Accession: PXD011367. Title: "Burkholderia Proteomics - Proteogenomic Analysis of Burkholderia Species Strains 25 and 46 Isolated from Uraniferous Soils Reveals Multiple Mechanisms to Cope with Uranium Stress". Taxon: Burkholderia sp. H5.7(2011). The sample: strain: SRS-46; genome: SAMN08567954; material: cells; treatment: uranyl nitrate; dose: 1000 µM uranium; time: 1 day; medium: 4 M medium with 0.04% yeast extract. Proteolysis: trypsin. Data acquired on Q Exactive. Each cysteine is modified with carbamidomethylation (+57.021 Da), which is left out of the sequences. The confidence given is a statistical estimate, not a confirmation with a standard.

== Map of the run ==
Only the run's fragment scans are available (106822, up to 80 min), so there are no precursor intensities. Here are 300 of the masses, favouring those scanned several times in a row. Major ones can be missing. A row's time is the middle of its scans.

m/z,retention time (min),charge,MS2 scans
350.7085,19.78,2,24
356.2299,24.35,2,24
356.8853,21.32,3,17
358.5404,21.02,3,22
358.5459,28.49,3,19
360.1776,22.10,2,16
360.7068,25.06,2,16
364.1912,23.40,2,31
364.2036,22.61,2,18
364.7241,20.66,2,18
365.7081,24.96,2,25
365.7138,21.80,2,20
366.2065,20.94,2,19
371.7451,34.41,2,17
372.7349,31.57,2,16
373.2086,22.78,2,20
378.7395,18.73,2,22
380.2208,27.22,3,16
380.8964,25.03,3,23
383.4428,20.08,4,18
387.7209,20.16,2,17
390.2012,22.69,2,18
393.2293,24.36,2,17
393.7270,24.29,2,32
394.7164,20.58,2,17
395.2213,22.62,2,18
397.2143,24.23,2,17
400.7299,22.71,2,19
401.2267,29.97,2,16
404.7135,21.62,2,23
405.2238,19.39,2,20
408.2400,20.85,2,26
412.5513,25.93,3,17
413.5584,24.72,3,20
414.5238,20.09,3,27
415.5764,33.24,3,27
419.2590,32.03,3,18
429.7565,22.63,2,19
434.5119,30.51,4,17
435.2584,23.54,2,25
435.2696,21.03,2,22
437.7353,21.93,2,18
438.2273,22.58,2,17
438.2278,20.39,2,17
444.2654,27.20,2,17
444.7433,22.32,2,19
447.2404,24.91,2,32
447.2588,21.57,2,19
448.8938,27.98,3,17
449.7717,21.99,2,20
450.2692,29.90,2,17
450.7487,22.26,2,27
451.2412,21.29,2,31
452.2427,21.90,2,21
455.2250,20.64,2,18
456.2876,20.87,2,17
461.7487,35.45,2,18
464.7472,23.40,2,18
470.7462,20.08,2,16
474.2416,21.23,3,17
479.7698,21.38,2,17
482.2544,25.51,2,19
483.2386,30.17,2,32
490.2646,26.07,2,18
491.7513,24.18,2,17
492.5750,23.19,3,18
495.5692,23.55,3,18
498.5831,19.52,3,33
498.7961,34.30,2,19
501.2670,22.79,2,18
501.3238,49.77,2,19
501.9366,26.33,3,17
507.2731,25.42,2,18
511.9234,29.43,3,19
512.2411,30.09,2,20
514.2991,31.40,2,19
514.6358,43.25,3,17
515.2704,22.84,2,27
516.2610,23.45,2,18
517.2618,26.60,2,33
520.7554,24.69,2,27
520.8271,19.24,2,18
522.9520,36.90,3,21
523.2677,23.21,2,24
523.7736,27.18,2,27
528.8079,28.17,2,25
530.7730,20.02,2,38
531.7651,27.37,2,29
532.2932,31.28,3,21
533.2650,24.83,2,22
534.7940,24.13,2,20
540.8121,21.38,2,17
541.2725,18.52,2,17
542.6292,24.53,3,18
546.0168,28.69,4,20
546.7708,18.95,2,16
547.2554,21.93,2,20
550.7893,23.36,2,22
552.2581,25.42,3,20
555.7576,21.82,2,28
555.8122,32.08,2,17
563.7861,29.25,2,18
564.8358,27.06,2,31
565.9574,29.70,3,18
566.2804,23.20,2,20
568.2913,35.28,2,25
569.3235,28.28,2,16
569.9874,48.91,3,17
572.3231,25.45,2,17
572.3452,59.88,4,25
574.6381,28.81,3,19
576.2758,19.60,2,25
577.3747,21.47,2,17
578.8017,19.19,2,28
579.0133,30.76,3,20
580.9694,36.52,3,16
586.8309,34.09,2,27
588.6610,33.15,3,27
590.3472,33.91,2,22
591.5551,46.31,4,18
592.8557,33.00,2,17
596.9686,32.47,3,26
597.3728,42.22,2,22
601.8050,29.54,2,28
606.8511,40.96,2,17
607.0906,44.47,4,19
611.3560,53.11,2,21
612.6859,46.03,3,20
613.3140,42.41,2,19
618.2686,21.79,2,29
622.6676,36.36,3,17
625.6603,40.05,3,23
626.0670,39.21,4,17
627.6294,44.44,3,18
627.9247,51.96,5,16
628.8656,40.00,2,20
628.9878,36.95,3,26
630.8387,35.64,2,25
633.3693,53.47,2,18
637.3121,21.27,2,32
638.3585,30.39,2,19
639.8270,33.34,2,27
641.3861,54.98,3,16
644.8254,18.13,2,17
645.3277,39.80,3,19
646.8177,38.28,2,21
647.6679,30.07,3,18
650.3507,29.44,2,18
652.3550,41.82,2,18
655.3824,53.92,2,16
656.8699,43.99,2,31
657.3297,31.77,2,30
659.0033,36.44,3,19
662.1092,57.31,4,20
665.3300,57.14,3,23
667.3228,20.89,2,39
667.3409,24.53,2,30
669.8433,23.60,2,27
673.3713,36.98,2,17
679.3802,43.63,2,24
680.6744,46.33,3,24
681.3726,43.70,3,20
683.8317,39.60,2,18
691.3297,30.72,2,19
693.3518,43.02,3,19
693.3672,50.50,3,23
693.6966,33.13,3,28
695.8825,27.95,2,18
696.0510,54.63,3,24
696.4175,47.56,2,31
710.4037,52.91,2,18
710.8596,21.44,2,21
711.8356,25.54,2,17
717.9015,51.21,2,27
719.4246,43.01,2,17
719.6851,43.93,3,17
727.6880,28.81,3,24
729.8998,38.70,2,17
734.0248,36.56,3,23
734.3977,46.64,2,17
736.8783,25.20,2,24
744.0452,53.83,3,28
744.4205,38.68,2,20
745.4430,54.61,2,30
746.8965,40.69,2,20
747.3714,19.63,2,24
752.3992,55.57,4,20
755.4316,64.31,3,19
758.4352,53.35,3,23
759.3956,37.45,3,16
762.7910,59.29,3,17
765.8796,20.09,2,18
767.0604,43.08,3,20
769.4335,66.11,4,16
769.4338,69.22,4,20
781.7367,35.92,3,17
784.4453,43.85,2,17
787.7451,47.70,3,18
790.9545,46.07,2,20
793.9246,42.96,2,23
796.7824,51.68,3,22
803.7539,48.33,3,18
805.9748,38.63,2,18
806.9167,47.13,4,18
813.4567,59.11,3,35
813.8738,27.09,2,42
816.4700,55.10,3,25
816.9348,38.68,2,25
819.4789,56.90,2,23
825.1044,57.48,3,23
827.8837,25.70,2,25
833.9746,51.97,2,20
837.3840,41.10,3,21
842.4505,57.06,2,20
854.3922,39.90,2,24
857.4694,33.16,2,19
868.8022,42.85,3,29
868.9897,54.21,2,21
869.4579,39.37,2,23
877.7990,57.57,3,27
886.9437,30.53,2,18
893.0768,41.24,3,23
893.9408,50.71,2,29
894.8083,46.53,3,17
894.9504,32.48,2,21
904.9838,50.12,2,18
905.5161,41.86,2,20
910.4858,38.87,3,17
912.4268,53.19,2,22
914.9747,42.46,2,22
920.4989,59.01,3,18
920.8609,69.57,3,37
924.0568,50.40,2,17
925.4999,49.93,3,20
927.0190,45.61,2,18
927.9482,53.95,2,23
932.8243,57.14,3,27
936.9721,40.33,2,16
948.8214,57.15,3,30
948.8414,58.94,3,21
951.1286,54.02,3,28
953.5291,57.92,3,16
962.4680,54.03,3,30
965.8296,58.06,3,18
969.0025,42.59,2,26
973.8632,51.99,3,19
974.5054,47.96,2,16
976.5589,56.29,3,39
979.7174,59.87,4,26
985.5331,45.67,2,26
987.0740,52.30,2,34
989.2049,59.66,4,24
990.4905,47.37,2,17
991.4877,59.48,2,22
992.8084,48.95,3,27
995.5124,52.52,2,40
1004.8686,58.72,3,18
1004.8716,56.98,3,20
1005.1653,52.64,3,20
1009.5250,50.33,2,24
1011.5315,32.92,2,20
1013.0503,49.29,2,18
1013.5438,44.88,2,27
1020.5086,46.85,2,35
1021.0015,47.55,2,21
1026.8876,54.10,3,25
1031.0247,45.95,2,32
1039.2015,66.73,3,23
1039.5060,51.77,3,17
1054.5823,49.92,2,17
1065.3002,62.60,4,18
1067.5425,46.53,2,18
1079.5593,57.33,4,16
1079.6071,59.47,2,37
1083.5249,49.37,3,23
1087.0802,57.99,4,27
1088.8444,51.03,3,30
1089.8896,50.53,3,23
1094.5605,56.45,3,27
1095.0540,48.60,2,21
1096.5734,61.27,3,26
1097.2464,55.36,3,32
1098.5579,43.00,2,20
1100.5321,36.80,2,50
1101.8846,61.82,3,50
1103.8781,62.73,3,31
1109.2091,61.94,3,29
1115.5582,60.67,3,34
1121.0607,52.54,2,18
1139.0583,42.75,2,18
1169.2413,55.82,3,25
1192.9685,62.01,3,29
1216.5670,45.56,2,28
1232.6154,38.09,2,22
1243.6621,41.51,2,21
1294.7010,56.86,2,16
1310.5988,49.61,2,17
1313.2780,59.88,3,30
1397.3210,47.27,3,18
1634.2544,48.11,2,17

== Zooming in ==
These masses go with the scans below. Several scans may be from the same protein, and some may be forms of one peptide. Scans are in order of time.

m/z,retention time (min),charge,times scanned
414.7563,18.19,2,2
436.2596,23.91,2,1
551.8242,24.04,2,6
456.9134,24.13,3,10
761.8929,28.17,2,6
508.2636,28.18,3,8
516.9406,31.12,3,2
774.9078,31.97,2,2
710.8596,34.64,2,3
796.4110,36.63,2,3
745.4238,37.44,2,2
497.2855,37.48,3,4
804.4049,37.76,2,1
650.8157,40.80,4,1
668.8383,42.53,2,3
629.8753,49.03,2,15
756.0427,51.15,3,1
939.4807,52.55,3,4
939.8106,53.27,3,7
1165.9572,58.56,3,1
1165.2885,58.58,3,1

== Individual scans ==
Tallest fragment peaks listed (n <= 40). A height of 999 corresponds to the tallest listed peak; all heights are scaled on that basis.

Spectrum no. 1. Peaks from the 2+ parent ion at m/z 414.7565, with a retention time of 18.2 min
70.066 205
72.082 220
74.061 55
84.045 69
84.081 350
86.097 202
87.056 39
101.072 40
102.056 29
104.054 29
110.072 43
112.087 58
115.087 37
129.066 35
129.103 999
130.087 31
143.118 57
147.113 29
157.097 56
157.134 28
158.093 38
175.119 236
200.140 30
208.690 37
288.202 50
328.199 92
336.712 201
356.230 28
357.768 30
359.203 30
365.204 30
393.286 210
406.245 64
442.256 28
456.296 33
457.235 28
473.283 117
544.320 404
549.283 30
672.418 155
Fragment ions: 175.12 [y1 +R], 473.28 [y4 +NLA], 544.32 [y5 +A], 672.42 [y6 +K], 336.71 [y6^2+], 157.10 [b2 +GV], 356.23 [b4 +KA], 158.09 [y1-17], 328.20 [y6-17^2+], 129.10 [a2], 406.25 [p-17^2+], 200.14 [int. KA], 72.08 [immonium V], 84.08 [immonium K-17], 86.10 [immonium L/I], 87.06 [immonium N], 112.09 [immonium R-17]
Peptide call: GVKANLAR
Posterior probability: 65%
Also possible: something else 35%
From: Iron ABC transporter substrate-binding protein (BW685_02810, A0A1R1JI02, Burkholderia ubonensis), if the peptide is right

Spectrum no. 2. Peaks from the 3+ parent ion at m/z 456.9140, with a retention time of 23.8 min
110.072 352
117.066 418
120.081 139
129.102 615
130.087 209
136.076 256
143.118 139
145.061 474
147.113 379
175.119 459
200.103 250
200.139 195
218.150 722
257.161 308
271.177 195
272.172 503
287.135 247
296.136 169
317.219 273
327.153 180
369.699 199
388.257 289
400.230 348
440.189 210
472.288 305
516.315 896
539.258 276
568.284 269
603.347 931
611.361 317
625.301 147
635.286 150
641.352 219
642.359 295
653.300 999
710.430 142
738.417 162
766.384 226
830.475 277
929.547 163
Fragment ions: 147.11 [y1 +K], 218.15 [y2 +A], 317.22 [y3 +V], 388.26 [y4 +A], 516.32 [y6 +GA], 603.35 [y7 +S], 830.48 [y9 +NI], 929.55 [y10 +V], 641.35 [y14^2+], 145.06 [b2 +SG], 440.19 [b5 +GTH], 539.26 [b6 +V], 653.30 [b7 +N], 327.15 [b7^2+], 766.38 [b8 +I], 129.10 [y1-18], 130.09 [y1-17], 200.14 [y2-18], 635.29 [b7-18], 117.07 [a2], 200.10 [int. GAA], 287.14 [int. SGAA], 296.14 [int. GTH], 110.07 [immonium H]
Peptide call: SGGTHVNISGAAVAK
Posterior probability: 99%
Also possible: none
From: Iron ABC transporter substrate-binding protein (BW685_02810, A0A1R1JI02, Burkholderia ubonensis)

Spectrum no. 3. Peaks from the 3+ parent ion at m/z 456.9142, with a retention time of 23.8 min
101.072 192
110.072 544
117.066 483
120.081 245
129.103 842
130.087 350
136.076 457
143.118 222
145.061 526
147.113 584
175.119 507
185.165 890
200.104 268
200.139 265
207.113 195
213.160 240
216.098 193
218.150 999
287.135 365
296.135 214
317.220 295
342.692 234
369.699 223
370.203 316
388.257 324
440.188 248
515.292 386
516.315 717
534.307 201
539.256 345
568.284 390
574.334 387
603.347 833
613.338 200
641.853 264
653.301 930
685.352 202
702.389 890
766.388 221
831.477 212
The same precursor as scan 2 and at about the same time. Recurring here: scan 2's b7, b8, y1, y2, y3, y4, y6 and y7.
Fragment ions: 147.11 [y1 +K], 218.15 [y2 +A], 317.22 [y3 +V], 388.26 [y4 +A], 516.32 [y6 +GA], 603.35 [y7 +S], 145.06 [b2 +SG], 440.19 [b5 +GTH], 539.26 [b6 +V], 653.30 [b7 +N], 766.39 [b8 +I], 129.10 [y1-18], 130.09 [y1-17], 200.14 [y2-18], 117.07 [a2], 200.10 [int. GAA], 216.10 [int. GGT], 287.14 [int. SGAA], 296.14 [int. GTH], 110.07 [immonium H]
Peptide call: SGGTHVNISGAAVAK
Posterior probability: 99%
Also possible: none
From: Iron ABC transporter substrate-binding protein (BW685_02810, A0A1R1JI02, Burkholderia ubonensis)

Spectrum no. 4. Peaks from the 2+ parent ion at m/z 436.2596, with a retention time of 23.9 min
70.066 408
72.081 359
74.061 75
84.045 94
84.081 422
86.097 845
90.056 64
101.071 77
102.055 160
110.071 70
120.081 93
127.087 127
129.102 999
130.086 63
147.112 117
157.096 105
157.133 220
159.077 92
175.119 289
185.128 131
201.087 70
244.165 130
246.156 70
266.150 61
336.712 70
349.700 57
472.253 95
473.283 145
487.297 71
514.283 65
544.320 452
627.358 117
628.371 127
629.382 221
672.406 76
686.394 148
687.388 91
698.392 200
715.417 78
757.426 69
Fragment ions: 175.12 [y1 +R], 246.16 [y2 +A], 473.28 [y4 +NL], 544.32 [y5 +A], 715.42 [y6 +K(+43.01)], 157.10 [b2 +GV], 698.39 [y6-17], 349.70 [y6-17^2+], 129.10 [a2], 157.13 [int. LA-28], 185.13 [int. LA], 72.08 [immonium V], 86.10 [immonium L/I]
Peptide call: GVK(+43.01)ANLAR
Posterior probability: 85%
Also possible: something else 15%
From: Iron ABC transporter substrate-binding protein (BW685_02810, A0A1R1JI02, Burkholderia ubonensis)

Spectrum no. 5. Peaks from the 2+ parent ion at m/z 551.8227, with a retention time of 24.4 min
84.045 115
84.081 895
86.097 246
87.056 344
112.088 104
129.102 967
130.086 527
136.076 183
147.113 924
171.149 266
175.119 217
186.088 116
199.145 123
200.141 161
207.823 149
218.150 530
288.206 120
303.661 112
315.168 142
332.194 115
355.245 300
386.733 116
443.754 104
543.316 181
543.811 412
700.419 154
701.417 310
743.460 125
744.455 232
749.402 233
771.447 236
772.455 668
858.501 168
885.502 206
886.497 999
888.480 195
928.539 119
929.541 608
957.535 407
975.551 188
Fragment ions: 147.11 [y1 +K], 218.15 [y2 +A], 332.19 [y3 +N], 199.15 [b2 +VV], 355.25 [b3 +R], 700.42 [b6 +PTF], 771.45 [b7 +A], 885.50 [b8 +N], 129.10 [y1-18], 130.09 [y1-17], 200.14 [y2-18], 315.17 [y3-17], 886.50 [y8-18], 443.75 [y8-18^2+], 171.15 [a2], 743.46 [a7], 543.32 [p-17^2+], 84.08 [immonium K-17], 87.06 [immonium N], 112.09 [immonium R-17]
Peptide call: VVRPTFANAK
Posterior probability: 99%
Also possible: none
From: a variant or close relative of Iron ABC transporter substrate-binding protein (BW685_02810, A0A1R1JI02, Burkholderia ubonensis)

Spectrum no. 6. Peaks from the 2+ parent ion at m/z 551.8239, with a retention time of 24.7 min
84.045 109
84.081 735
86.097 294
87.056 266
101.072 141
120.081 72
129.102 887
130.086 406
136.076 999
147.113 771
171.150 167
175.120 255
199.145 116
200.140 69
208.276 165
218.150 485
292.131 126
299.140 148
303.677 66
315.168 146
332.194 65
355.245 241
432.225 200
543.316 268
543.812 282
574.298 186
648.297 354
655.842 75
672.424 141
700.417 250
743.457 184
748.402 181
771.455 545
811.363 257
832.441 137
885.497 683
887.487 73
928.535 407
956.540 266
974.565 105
Same precursor as scan 5 and at about the same time. The peaks in common include that scan's b2, b3, b6, b7, b8, y1, y2 and y3.
Fragment ions: 147.11 [y1 +K], 218.15 [y2 +A], 332.19 [y3 +N], 748.40 [y7], 199.15 [b2 +VV], 355.25 [b3 +R], 700.42 [b6 +PTF], 771.46 [b7 +A], 885.50 [b8 +N], 956.54 [b9 +A], 129.10 [y1-18], 130.09 [y1-17], 200.14 [y2-18], 315.17 [y3-17], 887.49 [y8-17], 171.15 [a2], 672.42 [a6], 743.46 [a7], 928.54 [a9], 543.32 [p-17^2+], 84.08 [immonium K-17], 87.06 [immonium N], 120.08 [immonium F]
Peptide call: VVRPTFANAK
Posterior probability: 99%
Also possible: none
From: a variant or close relative of Iron ABC transporter substrate-binding protein (BW685_02810, A0A1R1JI02, Burkholderia ubonensis)

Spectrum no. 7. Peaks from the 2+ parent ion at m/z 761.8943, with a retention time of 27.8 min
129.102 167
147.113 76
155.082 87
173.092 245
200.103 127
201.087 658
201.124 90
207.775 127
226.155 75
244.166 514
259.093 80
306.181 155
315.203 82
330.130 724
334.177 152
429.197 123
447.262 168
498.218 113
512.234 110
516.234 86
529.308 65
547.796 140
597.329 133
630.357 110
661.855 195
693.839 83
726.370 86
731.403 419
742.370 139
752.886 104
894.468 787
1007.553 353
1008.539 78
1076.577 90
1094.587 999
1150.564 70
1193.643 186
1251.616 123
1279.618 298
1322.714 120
Fragment ions: 147.11 [y1 +K], 244.17 [y2 +P], 529.31 [y4 +RE], 630.36 [y5 +T], 731.40 [y6 +T], 894.47 [y7 +Y], 1007.55 [y8 +L], 1094.59 [y9 +S], 547.80 [y9^2+], 1193.64 [y10 +V], 597.33 [y10^2+], 661.86 [y11^2+ +E], 726.37 [y12^2+ +E], 201.09 [b2 +AE], 330.13 [b3 +E], 429.20 [b4 +V], 516.23 [b5 +S], 1150.56 [b10], 1279.62 [b11 +E], 129.10 [y1-18], 226.16 [y2-18], 1076.58 [y9-18], 498.22 [b5-18], 173.09 [a2], 1251.62 [a11], 752.89 [p-18^2+], 201.12 [int. SL], 259.09 [int. EE]
Peptide call: AEEVSLYTTREPK
Posterior probability: 99%
Also possible: none
From: Iron ABC transporter substrate-binding protein (BW685_02810, A0A1R1JI02, Burkholderia ubonensis)

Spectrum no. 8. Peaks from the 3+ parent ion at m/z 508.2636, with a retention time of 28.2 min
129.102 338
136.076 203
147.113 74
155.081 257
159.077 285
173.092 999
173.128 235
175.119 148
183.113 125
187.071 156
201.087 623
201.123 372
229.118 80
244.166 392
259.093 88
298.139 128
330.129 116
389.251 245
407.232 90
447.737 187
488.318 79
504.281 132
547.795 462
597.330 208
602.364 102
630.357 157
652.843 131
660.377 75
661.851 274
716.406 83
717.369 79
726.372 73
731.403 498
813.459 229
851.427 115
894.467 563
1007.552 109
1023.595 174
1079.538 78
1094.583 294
The same neutral mass as scan 7, at another charge and at about the same time. The peaks in common include that scan's y6, y7, y8, y9, y9^2+, y10^2+, y11^2+ and y12^2+.
Fragment ions: 147.11 [y1 +K], 244.17 [y2 +P], 630.36 [y5 +TRE], 731.40 [y6 +T], 894.47 [y7 +Y], 447.74 [y7^2+], 1007.55 [y8 +L], 504.28 [y8^2+], 1094.58 [y9 +S], 547.80 [y9^2+], 597.33 [y10^2+ +V], 661.85 [y11^2+ +E], 726.37 [y12^2+ +E], 201.09 [b2 +AE], 330.13 [b3 +E], 129.10 [y1-18], 652.84 [y11-18^2+], 717.37 [y12-18^2+], 173.09 [a2], 173.13 [int. SL-28], 183.11 [int. SL-18], 201.12 [int. SL], 229.12 [int. EV], 259.09 [int. EE], 136.08 [immonium Y]
Peptide call: AEEVSLYTTREPK
Posterior probability: 99%
Also possible: none
From: Iron ABC transporter substrate-binding protein (BW685_02810, A0A1R1JI02, Burkholderia ubonensis)

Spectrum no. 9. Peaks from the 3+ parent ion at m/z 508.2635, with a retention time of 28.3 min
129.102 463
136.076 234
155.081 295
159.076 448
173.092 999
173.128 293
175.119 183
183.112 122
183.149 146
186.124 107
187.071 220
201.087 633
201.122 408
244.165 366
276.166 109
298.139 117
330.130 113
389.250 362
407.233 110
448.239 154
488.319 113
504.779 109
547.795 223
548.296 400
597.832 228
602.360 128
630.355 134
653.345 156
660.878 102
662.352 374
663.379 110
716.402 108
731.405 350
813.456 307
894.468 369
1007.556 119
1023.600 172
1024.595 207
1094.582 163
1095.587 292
Same precursor as scan 8 and at about the same time. Recurring here: scan 8's b3, y2, y5, y6, y7, y8, y9 and y9^2+.
Fragment ions: 244.17 [y2 +PK], 630.36 [y5 +TRE], 731.41 [y6 +T], 894.47 [y7 +Y], 1007.56 [y8 +L], 1094.58 [y9 +S], 547.80 [y9^2+], 201.09 [b2 +AE], 330.13 [b3 +E], 129.10 [y1-18], 173.09 [a2], 136.08 [immonium Y]
Peptide call: AEEVSLYTTREPK
Posterior probability: 99%
Also possible: none
From: Iron ABC transporter substrate-binding protein (BW685_02810, A0A1R1JI02, Burkholderia ubonensis)

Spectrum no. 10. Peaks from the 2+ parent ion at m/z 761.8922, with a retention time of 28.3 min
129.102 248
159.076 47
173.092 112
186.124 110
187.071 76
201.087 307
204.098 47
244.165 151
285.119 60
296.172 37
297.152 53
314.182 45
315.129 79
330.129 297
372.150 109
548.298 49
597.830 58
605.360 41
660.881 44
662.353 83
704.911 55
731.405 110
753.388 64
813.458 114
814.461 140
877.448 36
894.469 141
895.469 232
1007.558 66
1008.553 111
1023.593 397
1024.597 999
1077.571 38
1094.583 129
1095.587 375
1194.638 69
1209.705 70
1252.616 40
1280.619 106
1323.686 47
Same neutral mass as scan 8, in a different charge state and at about the same time. Shared peaks include that scan's b2, b3, y2, y6, y7, y8 and y9.
Fragment ions: 244.17 [y2 +PK], 731.41 [y6], 894.47 [y7 +Y], 1007.56 [y8 +L], 1094.58 [y9 +S], 201.09 [b2 +AE], 330.13 [b3 +E], 129.10 [y1-18], 877.45 [y7-17], 173.09 [a2]
Peptide call: AEEVSLYTTREPK
Posterior probability: 99%
Also possible: none
From: Iron ABC transporter substrate-binding protein (BW685_02810, A0A1R1JI02, Burkholderia ubonensis)

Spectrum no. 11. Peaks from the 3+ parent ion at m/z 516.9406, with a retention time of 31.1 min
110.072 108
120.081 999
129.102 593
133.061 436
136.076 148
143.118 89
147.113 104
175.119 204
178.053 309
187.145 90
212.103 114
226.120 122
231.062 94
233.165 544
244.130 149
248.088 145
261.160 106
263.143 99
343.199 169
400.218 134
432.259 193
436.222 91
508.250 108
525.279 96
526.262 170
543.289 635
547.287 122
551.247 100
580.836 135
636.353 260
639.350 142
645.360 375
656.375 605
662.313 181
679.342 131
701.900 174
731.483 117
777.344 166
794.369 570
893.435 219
Fragment ions: 133.06 [y1 +N], 248.09 [y2 +D], 551.25 [y5 +VGF], 679.34 [y6 +K], 794.37 [y7 +D], 893.44 [y8 +V], 543.29 [b5], 656.38 [b6 +L], 231.06 [y2-17], 662.31 [y6-17], 777.34 [y7-17], 525.28 [b5-18], 526.26 [b5-17], 263.14 [b5-18^2+], 639.35 [b6-17], 244.13 [int. DK], 343.20 [int. VDK], 400.22 [int. ASQL], 432.26 [int. KVGF], 120.08 [immonium F]
Peptide call: KQASQLVDKVGFDN
Posterior probability: 99%
Also possible: none
From: Iron ABC transporter substrate-binding protein (BW685_02810, A0A1R1JI02, Burkholderia ubonensis)

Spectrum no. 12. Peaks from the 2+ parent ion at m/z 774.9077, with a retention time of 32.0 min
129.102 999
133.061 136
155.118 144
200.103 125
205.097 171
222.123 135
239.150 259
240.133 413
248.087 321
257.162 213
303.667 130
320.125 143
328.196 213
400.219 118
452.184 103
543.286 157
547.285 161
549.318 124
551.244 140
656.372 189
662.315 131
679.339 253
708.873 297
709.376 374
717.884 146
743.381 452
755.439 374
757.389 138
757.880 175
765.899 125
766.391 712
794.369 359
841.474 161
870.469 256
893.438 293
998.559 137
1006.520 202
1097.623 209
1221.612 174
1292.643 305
Same neutral mass as scan 11, at another charge. Recurring here: scan 11's b5, b6, y1, y2, y5, y6, y7 and y8.
Fragment ions: 133.06 [y1 +N], 248.09 [y2 +D], 452.18 [y4 +GF], 551.24 [y5 +V], 679.34 [y6 +K], 794.37 [y7 +D], 893.44 [y8 +V], 1006.52 [y9 +L], 1221.61 [y11 +SQ], 1292.64 [y12 +A], 257.16 [b2 +KQ], 328.20 [b3 +A], 543.29 [b5 +SQ], 656.37 [b6 +L], 755.44 [b7 +V], 870.47 [b8 +D], 998.56 [b9 +K], 1097.62 [b10 +V], 549.32 [b10^2+], 708.87 [b13^2+ +GFD], 662.32 [y6-17], 239.15 [b2-18], 240.13 [b2-17], 765.90 [p-18^2+], 766.39 [p-17^2+], 200.10 [int. QA], 205.10 [int. GF], 320.13 [int. GFD], 400.22 [int. ASQL], 709.38 [b13^2+ iso1]
Peptide call: KQASQLVDKVGFDN
Posterior probability: 99%
Also possible: none
From: Iron ABC transporter substrate-binding protein (BW685_02810, A0A1R1JI02, Burkholderia ubonensis)

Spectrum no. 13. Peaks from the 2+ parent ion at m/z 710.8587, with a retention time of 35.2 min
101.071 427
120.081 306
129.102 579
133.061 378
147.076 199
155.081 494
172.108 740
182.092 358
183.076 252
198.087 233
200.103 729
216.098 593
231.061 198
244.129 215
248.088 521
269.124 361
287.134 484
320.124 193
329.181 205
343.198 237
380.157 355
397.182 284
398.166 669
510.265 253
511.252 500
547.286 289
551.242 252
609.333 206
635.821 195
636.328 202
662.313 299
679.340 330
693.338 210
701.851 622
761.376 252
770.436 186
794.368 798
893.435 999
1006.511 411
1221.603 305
Against scan 11, this peptide measures about 128.10 Da lighter. Recurring here: scan 11's y1, y2, y5, y6, y7 and y8.
Fragment ions: 133.06 [y1 +N], 248.09 [y2 +D], 551.24 [y5 +VGF], 679.34 [y6 +K], 794.37 [y7 +D], 893.44 [y8 +V], 1006.51 [y9 +L], 1221.60 [y11 +SQ], 200.10 [b2 +QA], 287.13 [b3 +S], 231.06 [y2-17], 662.31 [y6-17], 182.09 [b2-18], 183.08 [b2-17], 269.12 [b3-18], 397.18 [b4-18], 398.17 [b4-17], 510.27 [b5-18], 511.25 [b5-17], 609.33 [b6-18], 635.82 [b12-18^2+], 101.07 [a1], 172.11 [a2], 701.85 [p-18^2+], 198.09 [int. SQ-18], 216.10 [int. SQ], 244.13 [int. DK], 320.12 [int. GFD], 329.18 [int. SQL], 343.20 [int. VDK], 120.08 [immonium F], 636.33 [b12-18^2+ iso1]
Peptide call: QASQLVDKVGFDN
Posterior probability: 99%
Also possible: none
From: Iron ABC transporter substrate-binding protein (BW685_02810, A0A1R1JI02, Burkholderia ubonensis)

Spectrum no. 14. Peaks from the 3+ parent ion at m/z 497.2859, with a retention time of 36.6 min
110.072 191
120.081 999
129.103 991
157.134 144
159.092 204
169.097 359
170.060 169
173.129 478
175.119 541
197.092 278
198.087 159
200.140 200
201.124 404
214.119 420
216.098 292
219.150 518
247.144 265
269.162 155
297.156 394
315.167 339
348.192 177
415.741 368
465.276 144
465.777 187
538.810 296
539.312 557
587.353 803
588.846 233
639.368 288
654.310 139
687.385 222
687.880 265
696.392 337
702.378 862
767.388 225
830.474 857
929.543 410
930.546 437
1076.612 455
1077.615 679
Fragment ions: 175.12 [y1 +R], 587.35 [y5], 702.38 [y6 +D], 830.47 [y7 +K], 415.74 [y7^2+], 929.54 [y8 +V], 465.28 [y8^2+], 1076.61 [y9 +F], 538.81 [y9^2+], 214.12 [b2 +VN], 315.17 [b3 +T], 197.09 [b2-17], 297.16 [b3-18], 173.13 [int. TV-28], 198.09 [int. NT-18], 201.12 [int. TV], 216.10 [int. NT], 219.15 [int. VF-28], 247.14 [int. VF], 348.19 [int. TVF], 120.08 [immonium F], 930.55 [y8 iso1]
Peptide call: VNTVFVKDGLLER
Posterior probability: 99%
Also possible: none
From: Iron ABC transporter substrate-binding protein (BW685_02810, A0A1R1JI02, Burkholderia ubonensis)

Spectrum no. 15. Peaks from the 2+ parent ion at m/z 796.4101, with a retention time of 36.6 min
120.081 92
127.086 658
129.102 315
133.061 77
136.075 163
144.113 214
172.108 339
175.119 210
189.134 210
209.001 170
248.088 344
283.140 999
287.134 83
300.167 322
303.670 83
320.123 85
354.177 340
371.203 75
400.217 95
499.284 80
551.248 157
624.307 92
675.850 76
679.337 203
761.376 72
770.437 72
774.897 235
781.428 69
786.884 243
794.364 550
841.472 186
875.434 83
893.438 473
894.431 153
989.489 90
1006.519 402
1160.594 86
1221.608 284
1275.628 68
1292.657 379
Compared with scan 12, this peptide measures about 43.00 Da heavier. Shared peaks include scan 12's y2, y5, y6, y7, y8, y9, y11 and y12. Shifted by that mass: that scan's b2 to 300.17, b3 to 371.20.
Fragment ions: 133.06 [y1 +N], 248.09 [y2 +D], 551.25 [y5 +VGF], 679.34 [y6 +K], 794.36 [y7 +D], 893.44 [y8 +V], 1006.52 [y9 +L], 1221.61 [y11 +SQ], 1292.66 [y12 +A], 300.17 [b2 +K(+43.01)Q], 371.20 [b3 +A], 875.43 [y8-18], 989.49 [y9-17], 1275.63 [y12-17], 283.14 [b2-17], 354.18 [b3-17], 781.43 [b7-17], 144.11 [a1], 287.13 [int. QAS], 320.12 [int. GFD], 400.22 [int. ASQL], 120.08 [immonium F]
Peptide call: K(+43.01)QASQLVDKVGFDN
Posterior probability: 75%
Also possible: (+43.01)-KQASQLVDKVGFDN 10%
From: Iron ABC transporter substrate-binding protein (BW685_02810, A0A1R1JI02, Burkholderia ubonensis)

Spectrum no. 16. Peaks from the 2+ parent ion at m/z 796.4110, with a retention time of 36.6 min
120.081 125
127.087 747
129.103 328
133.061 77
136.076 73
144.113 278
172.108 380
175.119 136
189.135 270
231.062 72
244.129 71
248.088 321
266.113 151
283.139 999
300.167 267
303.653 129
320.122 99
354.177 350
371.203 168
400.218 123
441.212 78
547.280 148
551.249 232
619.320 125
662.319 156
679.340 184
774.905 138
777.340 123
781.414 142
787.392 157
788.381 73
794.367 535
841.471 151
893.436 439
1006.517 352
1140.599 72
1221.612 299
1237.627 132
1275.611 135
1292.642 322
Relative to scan 12, the neutral mass is about 43.01 Da heavier. Recurring here: scan 12's y2, y5, y6, y7, y8, y9, y11 and y12. Moved by the same mass: scan 12's b2 to 300.17, b3 to 371.20.
Fragment ions: 133.06 [y1 +N], 248.09 [y2 +D], 551.25 [y5 +VGF], 679.34 [y6 +K], 794.37 [y7 +D], 893.44 [y8 +V], 1006.52 [y9 +L], 1221.61 [y11 +SQ], 1292.64 [y12 +A], 300.17 [b2 +K(+43.01)Q], 371.20 [b3 +A], 231.06 [y2-17], 662.32 [y6-17], 777.34 [y7-17], 1275.61 [y12-17], 283.14 [b2-17], 354.18 [b3-17], 441.21 [b4-17], 781.41 [b7-17], 144.11 [a1], 244.13 [int. DK], 320.12 [int. GFD], 400.22 [int. ASQL], 120.08 [immonium F]
Peptide call: K(+43.01)QASQLVDKVGFDN
Posterior probability: 55%
Also possible: (+43.01)-KQASQLVDKVGFDN 35%
From: Iron ABC transporter substrate-binding protein (BW685_02810, A0A1R1JI02, Burkholderia ubonensis)

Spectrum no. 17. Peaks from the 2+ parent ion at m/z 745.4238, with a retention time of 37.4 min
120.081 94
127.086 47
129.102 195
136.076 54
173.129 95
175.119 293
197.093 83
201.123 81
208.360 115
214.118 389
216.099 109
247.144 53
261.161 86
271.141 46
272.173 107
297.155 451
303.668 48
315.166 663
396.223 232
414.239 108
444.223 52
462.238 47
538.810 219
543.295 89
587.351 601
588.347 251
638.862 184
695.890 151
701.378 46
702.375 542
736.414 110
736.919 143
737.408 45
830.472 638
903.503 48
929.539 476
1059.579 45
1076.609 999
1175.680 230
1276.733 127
Same neutral mass as scan 14, at another charge. The peaks in common include scan 14's b3, y1, y5, y6, y7, y8, y9 and y9^2+.
Fragment ions: 175.12 [y1 +R], 587.35 [y5], 702.38 [y6 +D], 830.47 [y7 +K], 929.54 [y8 +V], 1076.61 [y9 +F], 538.81 [y9^2+], 1175.68 [y10 +V], 588.35 [y10^2+], 1276.73 [y11 +T], 638.86 [y11^2+], 695.89 [y12^2+ +N], 214.12 [b2 +VN], 315.17 [b3 +T], 414.24 [b4 +V], 903.50 [b8], 1059.58 [y9-17], 197.09 [b2-17], 297.16 [b3-18], 396.22 [b4-18], 543.30 [b5-18], 736.41 [p-18^2+], 736.92 [p-17^2+], 173.13 [int. TV-28], 201.12 [int. TV], 216.10 [int. NT], 247.14 [int. VF], 462.24 [int. NTVF], 120.08 [immonium F]
Peptide call: VNTVFVKDGLLER
Posterior probability: 99%
Also possible: none
From: Iron ABC transporter substrate-binding protein (BW685_02810, A0A1R1JI02, Burkholderia ubonensis)

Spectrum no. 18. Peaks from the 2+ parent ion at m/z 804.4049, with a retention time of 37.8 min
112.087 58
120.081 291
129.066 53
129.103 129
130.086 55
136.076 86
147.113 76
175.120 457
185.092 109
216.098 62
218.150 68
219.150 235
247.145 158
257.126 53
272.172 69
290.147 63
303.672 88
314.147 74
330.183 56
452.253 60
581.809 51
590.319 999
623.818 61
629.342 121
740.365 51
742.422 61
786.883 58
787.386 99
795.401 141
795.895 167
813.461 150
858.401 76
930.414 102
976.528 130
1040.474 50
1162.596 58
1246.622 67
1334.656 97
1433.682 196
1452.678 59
Fragment ions: 175.12 [y1 +R], 290.15 [y2 +D], 590.32 [y9^2+], 740.37 [y12^2+ +QGD], 129.07 [b2 +GA], 257.13 [b3 +Q], 314.15 [b4 +G], 1433.68 [b13], 629.34 [y5-17], 742.42 [y6-17], 813.46 [y7-17], 976.53 [y8-17], 1162.60 [y9-17], 581.81 [y9-17^2+], 1334.66 [y11-17], 795.40 [p-18^2+], 795.90 [p-17^2+], 112.09 [immonium R-17], 136.08 [immonium Y]
Peptide call: GAQGDWYALSLRDR
Posterior probability: 90%
Also possible: none
From: Iron ABC transporter substrate-binding protein (BW685_02810, A0A1R1JI02, Burkholderia ubonensis)

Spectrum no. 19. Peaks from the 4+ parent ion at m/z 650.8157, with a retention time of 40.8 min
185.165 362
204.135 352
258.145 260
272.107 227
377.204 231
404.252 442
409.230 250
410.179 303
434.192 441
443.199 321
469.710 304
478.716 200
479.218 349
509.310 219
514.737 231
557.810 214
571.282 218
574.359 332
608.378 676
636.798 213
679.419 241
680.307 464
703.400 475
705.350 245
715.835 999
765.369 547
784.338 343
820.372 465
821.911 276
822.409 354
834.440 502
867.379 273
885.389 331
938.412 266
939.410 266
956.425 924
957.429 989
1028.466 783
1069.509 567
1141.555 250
Fragment ions: 377.20 [y3 +TEK], 705.35 [y7], 820.37 [y8 +D], 957.43 [y9 +H], 479.22 [y9^2+], 1028.47 [y10 +A], 514.74 [y10^2+], 1141.56 [y11 +I], 571.28 [y11^2+], 715.84 [y14^2+ +AAM(+15.99)], 765.37 [y15^2+ +V], 821.91 [y16^2+ +L], 410.18 [b4], 784.34 [b7 +PYN], 885.39 [b8 +T], 443.20 [b8^2+], 956.43 [b9 +A], 478.72 [b9^2+], 1069.51 [b10 +L], 258.15 [y2-18], 867.38 [b8-18], 434.19 [b8-18^2+], 938.41 [b9-18], 469.71 [b9-18^2+], 822.41 [y16^2+ iso1], 939.41 [b9-18 iso1]
Peptide call: SGQHPYNTALVAAM(+15.99)IAHDGEAATEK at M+2
Posterior probability: 99%
Also possible: none
From: Iron ABC transporter substrate-binding protein (BW685_02810, A0A1R1JI02, Burkholderia ubonensis)

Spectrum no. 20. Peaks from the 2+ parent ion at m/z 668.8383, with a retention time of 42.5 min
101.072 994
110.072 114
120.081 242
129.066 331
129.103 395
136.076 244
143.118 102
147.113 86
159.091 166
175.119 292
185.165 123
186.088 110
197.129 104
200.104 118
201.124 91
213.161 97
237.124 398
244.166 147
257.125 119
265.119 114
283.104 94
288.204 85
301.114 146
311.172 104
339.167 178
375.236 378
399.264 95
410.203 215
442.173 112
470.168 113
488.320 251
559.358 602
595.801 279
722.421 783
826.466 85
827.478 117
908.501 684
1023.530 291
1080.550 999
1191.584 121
Compared with scan 18, this peptide measures about 271.13 Da lighter. Shared peaks include that scan's b2, b3 and y1.
Fragment ions: 175.12 [y1 +R], 288.20 [y2 +L], 375.24 [y3 +S], 488.32 [y4 +L], 559.36 [y5 +A], 722.42 [y6 +Y], 908.50 [y7 +W], 1023.53 [y8 +D], 1080.55 [y9 +G], 129.07 [b2 +GA], 257.13 [b3 +Q], 1191.58 [y10-17], 595.80 [y10-18^2+], 101.07 [a2], 186.09 [int. QG], 200.10 [int. AQ], 201.12 [int. LS], 301.11 [int. QGD], 136.08 [immonium Y], 159.09 [immonium W]
Peptide call: GAQGDWYALSLR
Posterior probability: 99%
Also possible: none
From: Iron ABC transporter substrate-binding protein (BW685_02810, A0A1R1JI02, Burkholderia ubonensis)

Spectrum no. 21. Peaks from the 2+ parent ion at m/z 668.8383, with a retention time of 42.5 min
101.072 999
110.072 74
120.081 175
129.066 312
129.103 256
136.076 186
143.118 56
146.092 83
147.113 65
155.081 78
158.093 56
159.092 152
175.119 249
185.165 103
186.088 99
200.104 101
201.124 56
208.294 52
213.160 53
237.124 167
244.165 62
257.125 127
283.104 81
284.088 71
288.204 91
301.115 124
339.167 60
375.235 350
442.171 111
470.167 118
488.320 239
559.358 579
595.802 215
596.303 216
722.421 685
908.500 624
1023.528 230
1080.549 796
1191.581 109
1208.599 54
Same precursor as scan 20 and at about the same time. Shared peaks include that scan's y2, y3, y4, y5, y6, y7, y8 and y9.
Fragment ions: 175.12 [y1 +R], 288.20 [y2 +L], 375.24 [y3 +S], 488.32 [y4 +L], 559.36 [y5 +A], 722.42 [y6 +Y], 908.50 [y7 +W], 1023.53 [y8 +D], 1080.55 [y9 +G], 1208.60 [y10 +Q], 129.07 [b2 +GA], 257.13 [b3 +Q], 158.09 [y1-17], 1191.58 [y10-17], 595.80 [y10-18^2+], 101.07 [a2], 186.09 [int. QG], 200.10 [int. AQ], 201.12 [int. LS], 301.12 [int. QGD], 136.08 [immonium Y], 159.09 [immonium W], 596.30 [y10-18^2+ iso1]
Peptide call: GAQGDWYALSLR
Posterior probability: 99%
Also possible: none
From: Iron ABC transporter substrate-binding protein (BW685_02810, A0A1R1JI02, Burkholderia ubonensis)

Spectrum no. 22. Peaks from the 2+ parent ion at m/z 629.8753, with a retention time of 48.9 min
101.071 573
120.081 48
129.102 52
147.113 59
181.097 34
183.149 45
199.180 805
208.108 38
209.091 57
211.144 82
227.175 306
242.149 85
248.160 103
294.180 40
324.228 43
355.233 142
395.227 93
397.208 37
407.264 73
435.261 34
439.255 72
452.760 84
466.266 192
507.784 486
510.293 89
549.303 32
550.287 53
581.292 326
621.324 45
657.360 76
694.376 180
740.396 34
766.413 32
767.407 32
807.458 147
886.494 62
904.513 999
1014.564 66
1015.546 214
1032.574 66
Fragment ions: 147.11 [y1 +K], 248.16 [y2 +T], 395.23 [y3 +F], 466.27 [y4 +A], 581.29 [y5 +D], 694.38 [y6 +I], 807.46 [y7 +L], 904.51 [y8 +P], 452.76 [y8^2+], 1032.57 [y9 +Q], 227.18 [b2 +LI], 355.23 [b3 +Q], 129.10 [y1-18], 886.49 [y8-18], 1014.56 [y9-18], 1015.55 [y9-17], 507.78 [y9-18^2+], 435.26 [b4-17], 199.18 [a2], 183.15 [int. PL-28], 211.14 [int. PL], 242.15 [int. IQ], 324.23 [int. PLI], 439.26 [int. PLID], 510.29 [int. PLIDA], 657.36 [int. PLIDAF], 101.07 [immonium Q], 120.08 [immonium F]
Peptide call: LIQPLIDAFTK
Posterior probability: 99%
Also possible: none
From: Iron ABC transporter substrate-binding protein (BW685_02810, A0A1R1JI02, Burkholderia ubonensis)

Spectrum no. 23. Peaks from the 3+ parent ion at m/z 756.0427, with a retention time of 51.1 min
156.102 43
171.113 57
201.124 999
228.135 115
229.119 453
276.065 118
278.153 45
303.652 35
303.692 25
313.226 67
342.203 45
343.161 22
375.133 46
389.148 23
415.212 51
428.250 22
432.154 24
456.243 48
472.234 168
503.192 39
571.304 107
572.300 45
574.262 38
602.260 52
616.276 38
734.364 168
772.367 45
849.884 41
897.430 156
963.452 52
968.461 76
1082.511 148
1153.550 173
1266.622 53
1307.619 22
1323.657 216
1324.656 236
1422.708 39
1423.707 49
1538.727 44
Fragment ions: 278.15 [y2 +MK], 415.21 [y3 +H], 472.23 [y4 +G], 571.30 [y5 +V], 734.36 [y6 +Y], 897.43 [y7 +Y], 968.46 [y8 +A], 1082.51 [y9 +N], 1153.55 [y10 +A], 1266.62 [y11 +L], 1323.66 [y12 +G], 1422.71 [y13 +V], 229.12 [b2 +DI], 342.20 [b3 +L], 456.24 [b5 +GG], 201.12 [a2], 428.25 [a5], 171.11 [int. LG], 228.14 [int. LGG], 276.07 [int. CD], 375.13 [int. CDV], 389.15 [int. ICD], 432.15 [int. CDVG], 1324.66 [y12 iso1], 1423.71 [y13 iso1]
Peptide call: DILGGICDVGLANAYYVGHMK
Posterior probability: 99%
Also possible: none
From: Iron ABC transporter substrate-binding protein (BW685_02810, A0A1R1JI02, Burkholderia ubonensis)

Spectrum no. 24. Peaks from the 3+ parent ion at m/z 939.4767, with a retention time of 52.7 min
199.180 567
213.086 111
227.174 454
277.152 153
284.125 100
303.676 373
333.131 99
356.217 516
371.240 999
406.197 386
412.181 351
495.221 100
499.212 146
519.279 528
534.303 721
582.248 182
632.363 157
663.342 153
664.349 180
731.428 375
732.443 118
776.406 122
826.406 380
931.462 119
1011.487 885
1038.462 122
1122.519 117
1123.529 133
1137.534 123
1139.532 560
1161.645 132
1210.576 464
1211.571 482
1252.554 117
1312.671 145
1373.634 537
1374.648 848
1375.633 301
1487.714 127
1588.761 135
Fragment ions: 371.24 [y3 +PVR], 534.30 [y4 +Y], 663.34 [y5 +E], 826.41 [y6 +Y], 1011.49 [y8 +AN], 1139.53 [y9 +Q], 1210.58 [y10 +A], 1373.63 [y11 +Y], 227.17 [b2 +LL], 356.22 [b3 +E], 519.28 [b4 +Y], 632.36 [b5 +L], 731.43 [b6 +V], 1122.52 [y9-17], 1312.67 [b12-18], 199.18 [a2], 213.09 [int. PD], 277.15 [int. YL], 284.13 [int. PDA], 406.20 [int. LEY], 412.18 [int. PDAQ], 1123.53 [y9-17 iso1], 1211.57 [y10 iso1], 1374.65 [y11 iso1]
Peptide call: LLEYLVSPDAQTLYAQANYEYPVR
Posterior probability: 99%
Also possible: none
From: Iron ABC transporter substrate-binding protein (BW685_02810, A0A1R1JI02, Burkholderia ubonensis)

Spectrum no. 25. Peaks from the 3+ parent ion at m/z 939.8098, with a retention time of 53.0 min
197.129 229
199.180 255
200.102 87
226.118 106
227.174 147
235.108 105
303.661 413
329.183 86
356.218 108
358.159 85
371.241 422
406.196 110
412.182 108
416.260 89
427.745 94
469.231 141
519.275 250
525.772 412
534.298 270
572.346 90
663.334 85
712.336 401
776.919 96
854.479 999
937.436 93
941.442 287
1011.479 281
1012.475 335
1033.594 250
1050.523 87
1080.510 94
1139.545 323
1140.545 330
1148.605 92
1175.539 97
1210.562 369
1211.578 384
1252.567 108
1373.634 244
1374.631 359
Against scan 24, the neutral mass is about 1.00 Da heavier. Shared peaks include scan 24's b2, b3, b4, y3, y4 and y5. Shifted by that mass: scan 24's y8 to 1012.48, y9 to 1140.55, y10 to 1211.58, y11 to 1374.63.
Fragment ions: 371.24 [y3 +PVR], 534.30 [y4 +Y], 663.33 [y5 +E], 941.44 [y7 +N(+0.98)Y], 1012.48 [y8 +A], 1140.55 [y9 +Q], 1211.58 [y10 +A], 1374.63 [y11 +Y], 227.17 [b2 +LL], 356.22 [b3 +E], 519.28 [b4 +Y], 199.18 [a2], 406.20 [int. LEY], 412.18 [int. PDAQ]
Peptide call: LLEYLVSPDAQTLYAQAN(+0.98)YEYPVR
Posterior probability: 85%
Also possible: something else 15%
From: Iron ABC transporter substrate-binding protein (BW685_02810, A0A1R1JI02, Burkholderia ubonensis)

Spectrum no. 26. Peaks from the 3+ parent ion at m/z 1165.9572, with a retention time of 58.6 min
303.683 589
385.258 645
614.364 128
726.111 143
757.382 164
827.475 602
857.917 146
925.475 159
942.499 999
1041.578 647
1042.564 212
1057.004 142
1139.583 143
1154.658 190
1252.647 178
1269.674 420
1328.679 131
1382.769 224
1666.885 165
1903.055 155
Fragment ions: 827.48 [y8], 942.50 [y9 +D], 1041.58 [y10 +V], 1154.66 [y11 +L], 1269.67 [y12 +D], 1382.77 [y13 +L], 1666.89 [y16 +GNL], 925.48 [y9-17], 1252.65 [y12-17]
Peptide call: VKAEGAQSPADVLM(+15.99)TVDVGNLLDLVDGGLTQPVR at M+2
Posterior probability: 50%
Also possible: something else 50%
From: a variant or close relative of Iron ABC transporter substrate-binding protein (BW685_02810, A0A1R1JI02, Burkholderia ubonensis), if the peptide is right

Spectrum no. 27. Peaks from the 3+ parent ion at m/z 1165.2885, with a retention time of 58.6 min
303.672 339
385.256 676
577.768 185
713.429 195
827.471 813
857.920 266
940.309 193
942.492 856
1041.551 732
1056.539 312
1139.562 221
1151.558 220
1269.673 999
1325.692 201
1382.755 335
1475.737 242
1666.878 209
Fragment ions: 713.43 [y6], 827.47 [y8 +GG], 942.49 [y9 +D], 1041.55 [y10 +V], 1269.67 [y12 +DL], 1382.76 [y13 +L], 1666.88 [y16 +GNL], 1056.54 [b21^2+]
Peptide call: VKAEGAQSPADVLM(+15.99)TVDVGNLLDLVDGGLTQPVR
Posterior probability: 60%
Also possible: something else 40%
From: a variant or close relative of Iron ABC transporter substrate-binding protein (BW685_02810, A0A1R1JI02, Burkholderia ubonensis), if the peptide is right

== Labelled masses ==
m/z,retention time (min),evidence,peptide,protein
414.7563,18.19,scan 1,GVKANLAR (uncertain),"Iron ABC transporter substrate-binding protein (A0A1R1JI02), if the peptide is right"
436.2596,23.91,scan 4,GVK(+43.01)ANLAR,Iron ABC transporter substrate-binding protein (A0A1R1JI02)
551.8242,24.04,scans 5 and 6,VVRPTFANAK,a variant or close relative of Iron ABC transporter substrate-binding protein (A0A1R1JI02)
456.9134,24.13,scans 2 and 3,SGGTHVNISGAAVAK,Iron ABC transporter substrate-binding protein (A0A1R1JI02)
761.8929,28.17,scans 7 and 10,AEEVSLYTTREPK,Iron ABC transporter substrate-binding protein (A0A1R1JI02)
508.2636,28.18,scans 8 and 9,AEEVSLYTTREPK,Iron ABC transporter substrate-binding protein (A0A1R1JI02)
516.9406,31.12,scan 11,KQASQLVDKVGFDN,Iron ABC transporter substrate-binding protein (A0A1R1JI02)
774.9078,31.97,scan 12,KQASQLVDKVGFDN,Iron ABC transporter substrate-binding protein (A0A1R1JI02)
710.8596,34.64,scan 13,QASQLVDKVGFDN,Iron ABC transporter substrate-binding protein (A0A1R1JI02)
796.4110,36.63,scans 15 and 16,K(+43.01)QASQLVDKVGFDN (site uncertain),Iron ABC transporter substrate-binding protein (A0A1R1JI02)
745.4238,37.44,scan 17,VNTVFVKDGLLER,Iron ABC transporter substrate-binding protein (A0A1R1JI02)
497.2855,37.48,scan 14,VNTVFVKDGLLER,Iron ABC transporter substrate-binding protein (A0A1R1JI02)
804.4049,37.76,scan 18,GAQGDWYALSLRDR,Iron ABC transporter substrate-binding protein (A0A1R1JI02)
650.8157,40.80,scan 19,SGQHPYNTALVAAM(+15.99)IAHDGEAATEK at M+2,Iron ABC transporter substrate-binding protein (A0A1R1JI02)
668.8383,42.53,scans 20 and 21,GAQGDWYALSLR,Iron ABC transporter substrate-binding protein (A0A1R1JI02)
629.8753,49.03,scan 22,LIQPLIDAFTK,Iron ABC transporter substrate-binding protein (A0A1R1JI02)
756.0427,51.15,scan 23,DILGGICDVGLANAYYVGHMK,Iron ABC transporter substrate-binding protein (A0A1R1JI02)
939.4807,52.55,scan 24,LLEYLVSPDAQTLYAQANYEYPVR,Iron ABC transporter substrate-binding protein (A0A1R1JI02)
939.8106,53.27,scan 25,LLEYLVSPDAQTLYAQAN(+0.98)YEYPVR,Iron ABC transporter substrate-binding protein (A0A1R1JI02)
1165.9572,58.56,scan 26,VKAEGAQSPADVLM(+15.99)TVDVGNLLDLVDGGLTQPVR at M+2 (uncertain),"a variant or close relative of Iron ABC transporter substrate-binding protein (A0A1R1JI02), if the peptide is right"
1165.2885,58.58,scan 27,VKAEGAQSPADVLM(+15.99)TVDVGNLLDLVDGGLTQPVR (uncertain),"a variant or close relative of Iron ABC transporter substrate-binding protein (A0A1R1JI02), if the peptide is right"

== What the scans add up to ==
- Scans 2, 3, 4, 5, 6, 7, 8, 9, 10, 11, 12, 13, 14, 15, 16, 17, 18, 19, 20, 21, 22, 23, 24 and 25: 13 peptides of Iron ABC transporter substrate-binding protein (BW685_02810, A0A1R1JI02, Burkholderia ubonensis) or of its close relatives. Scans 1, 26 and 27 may belong here too.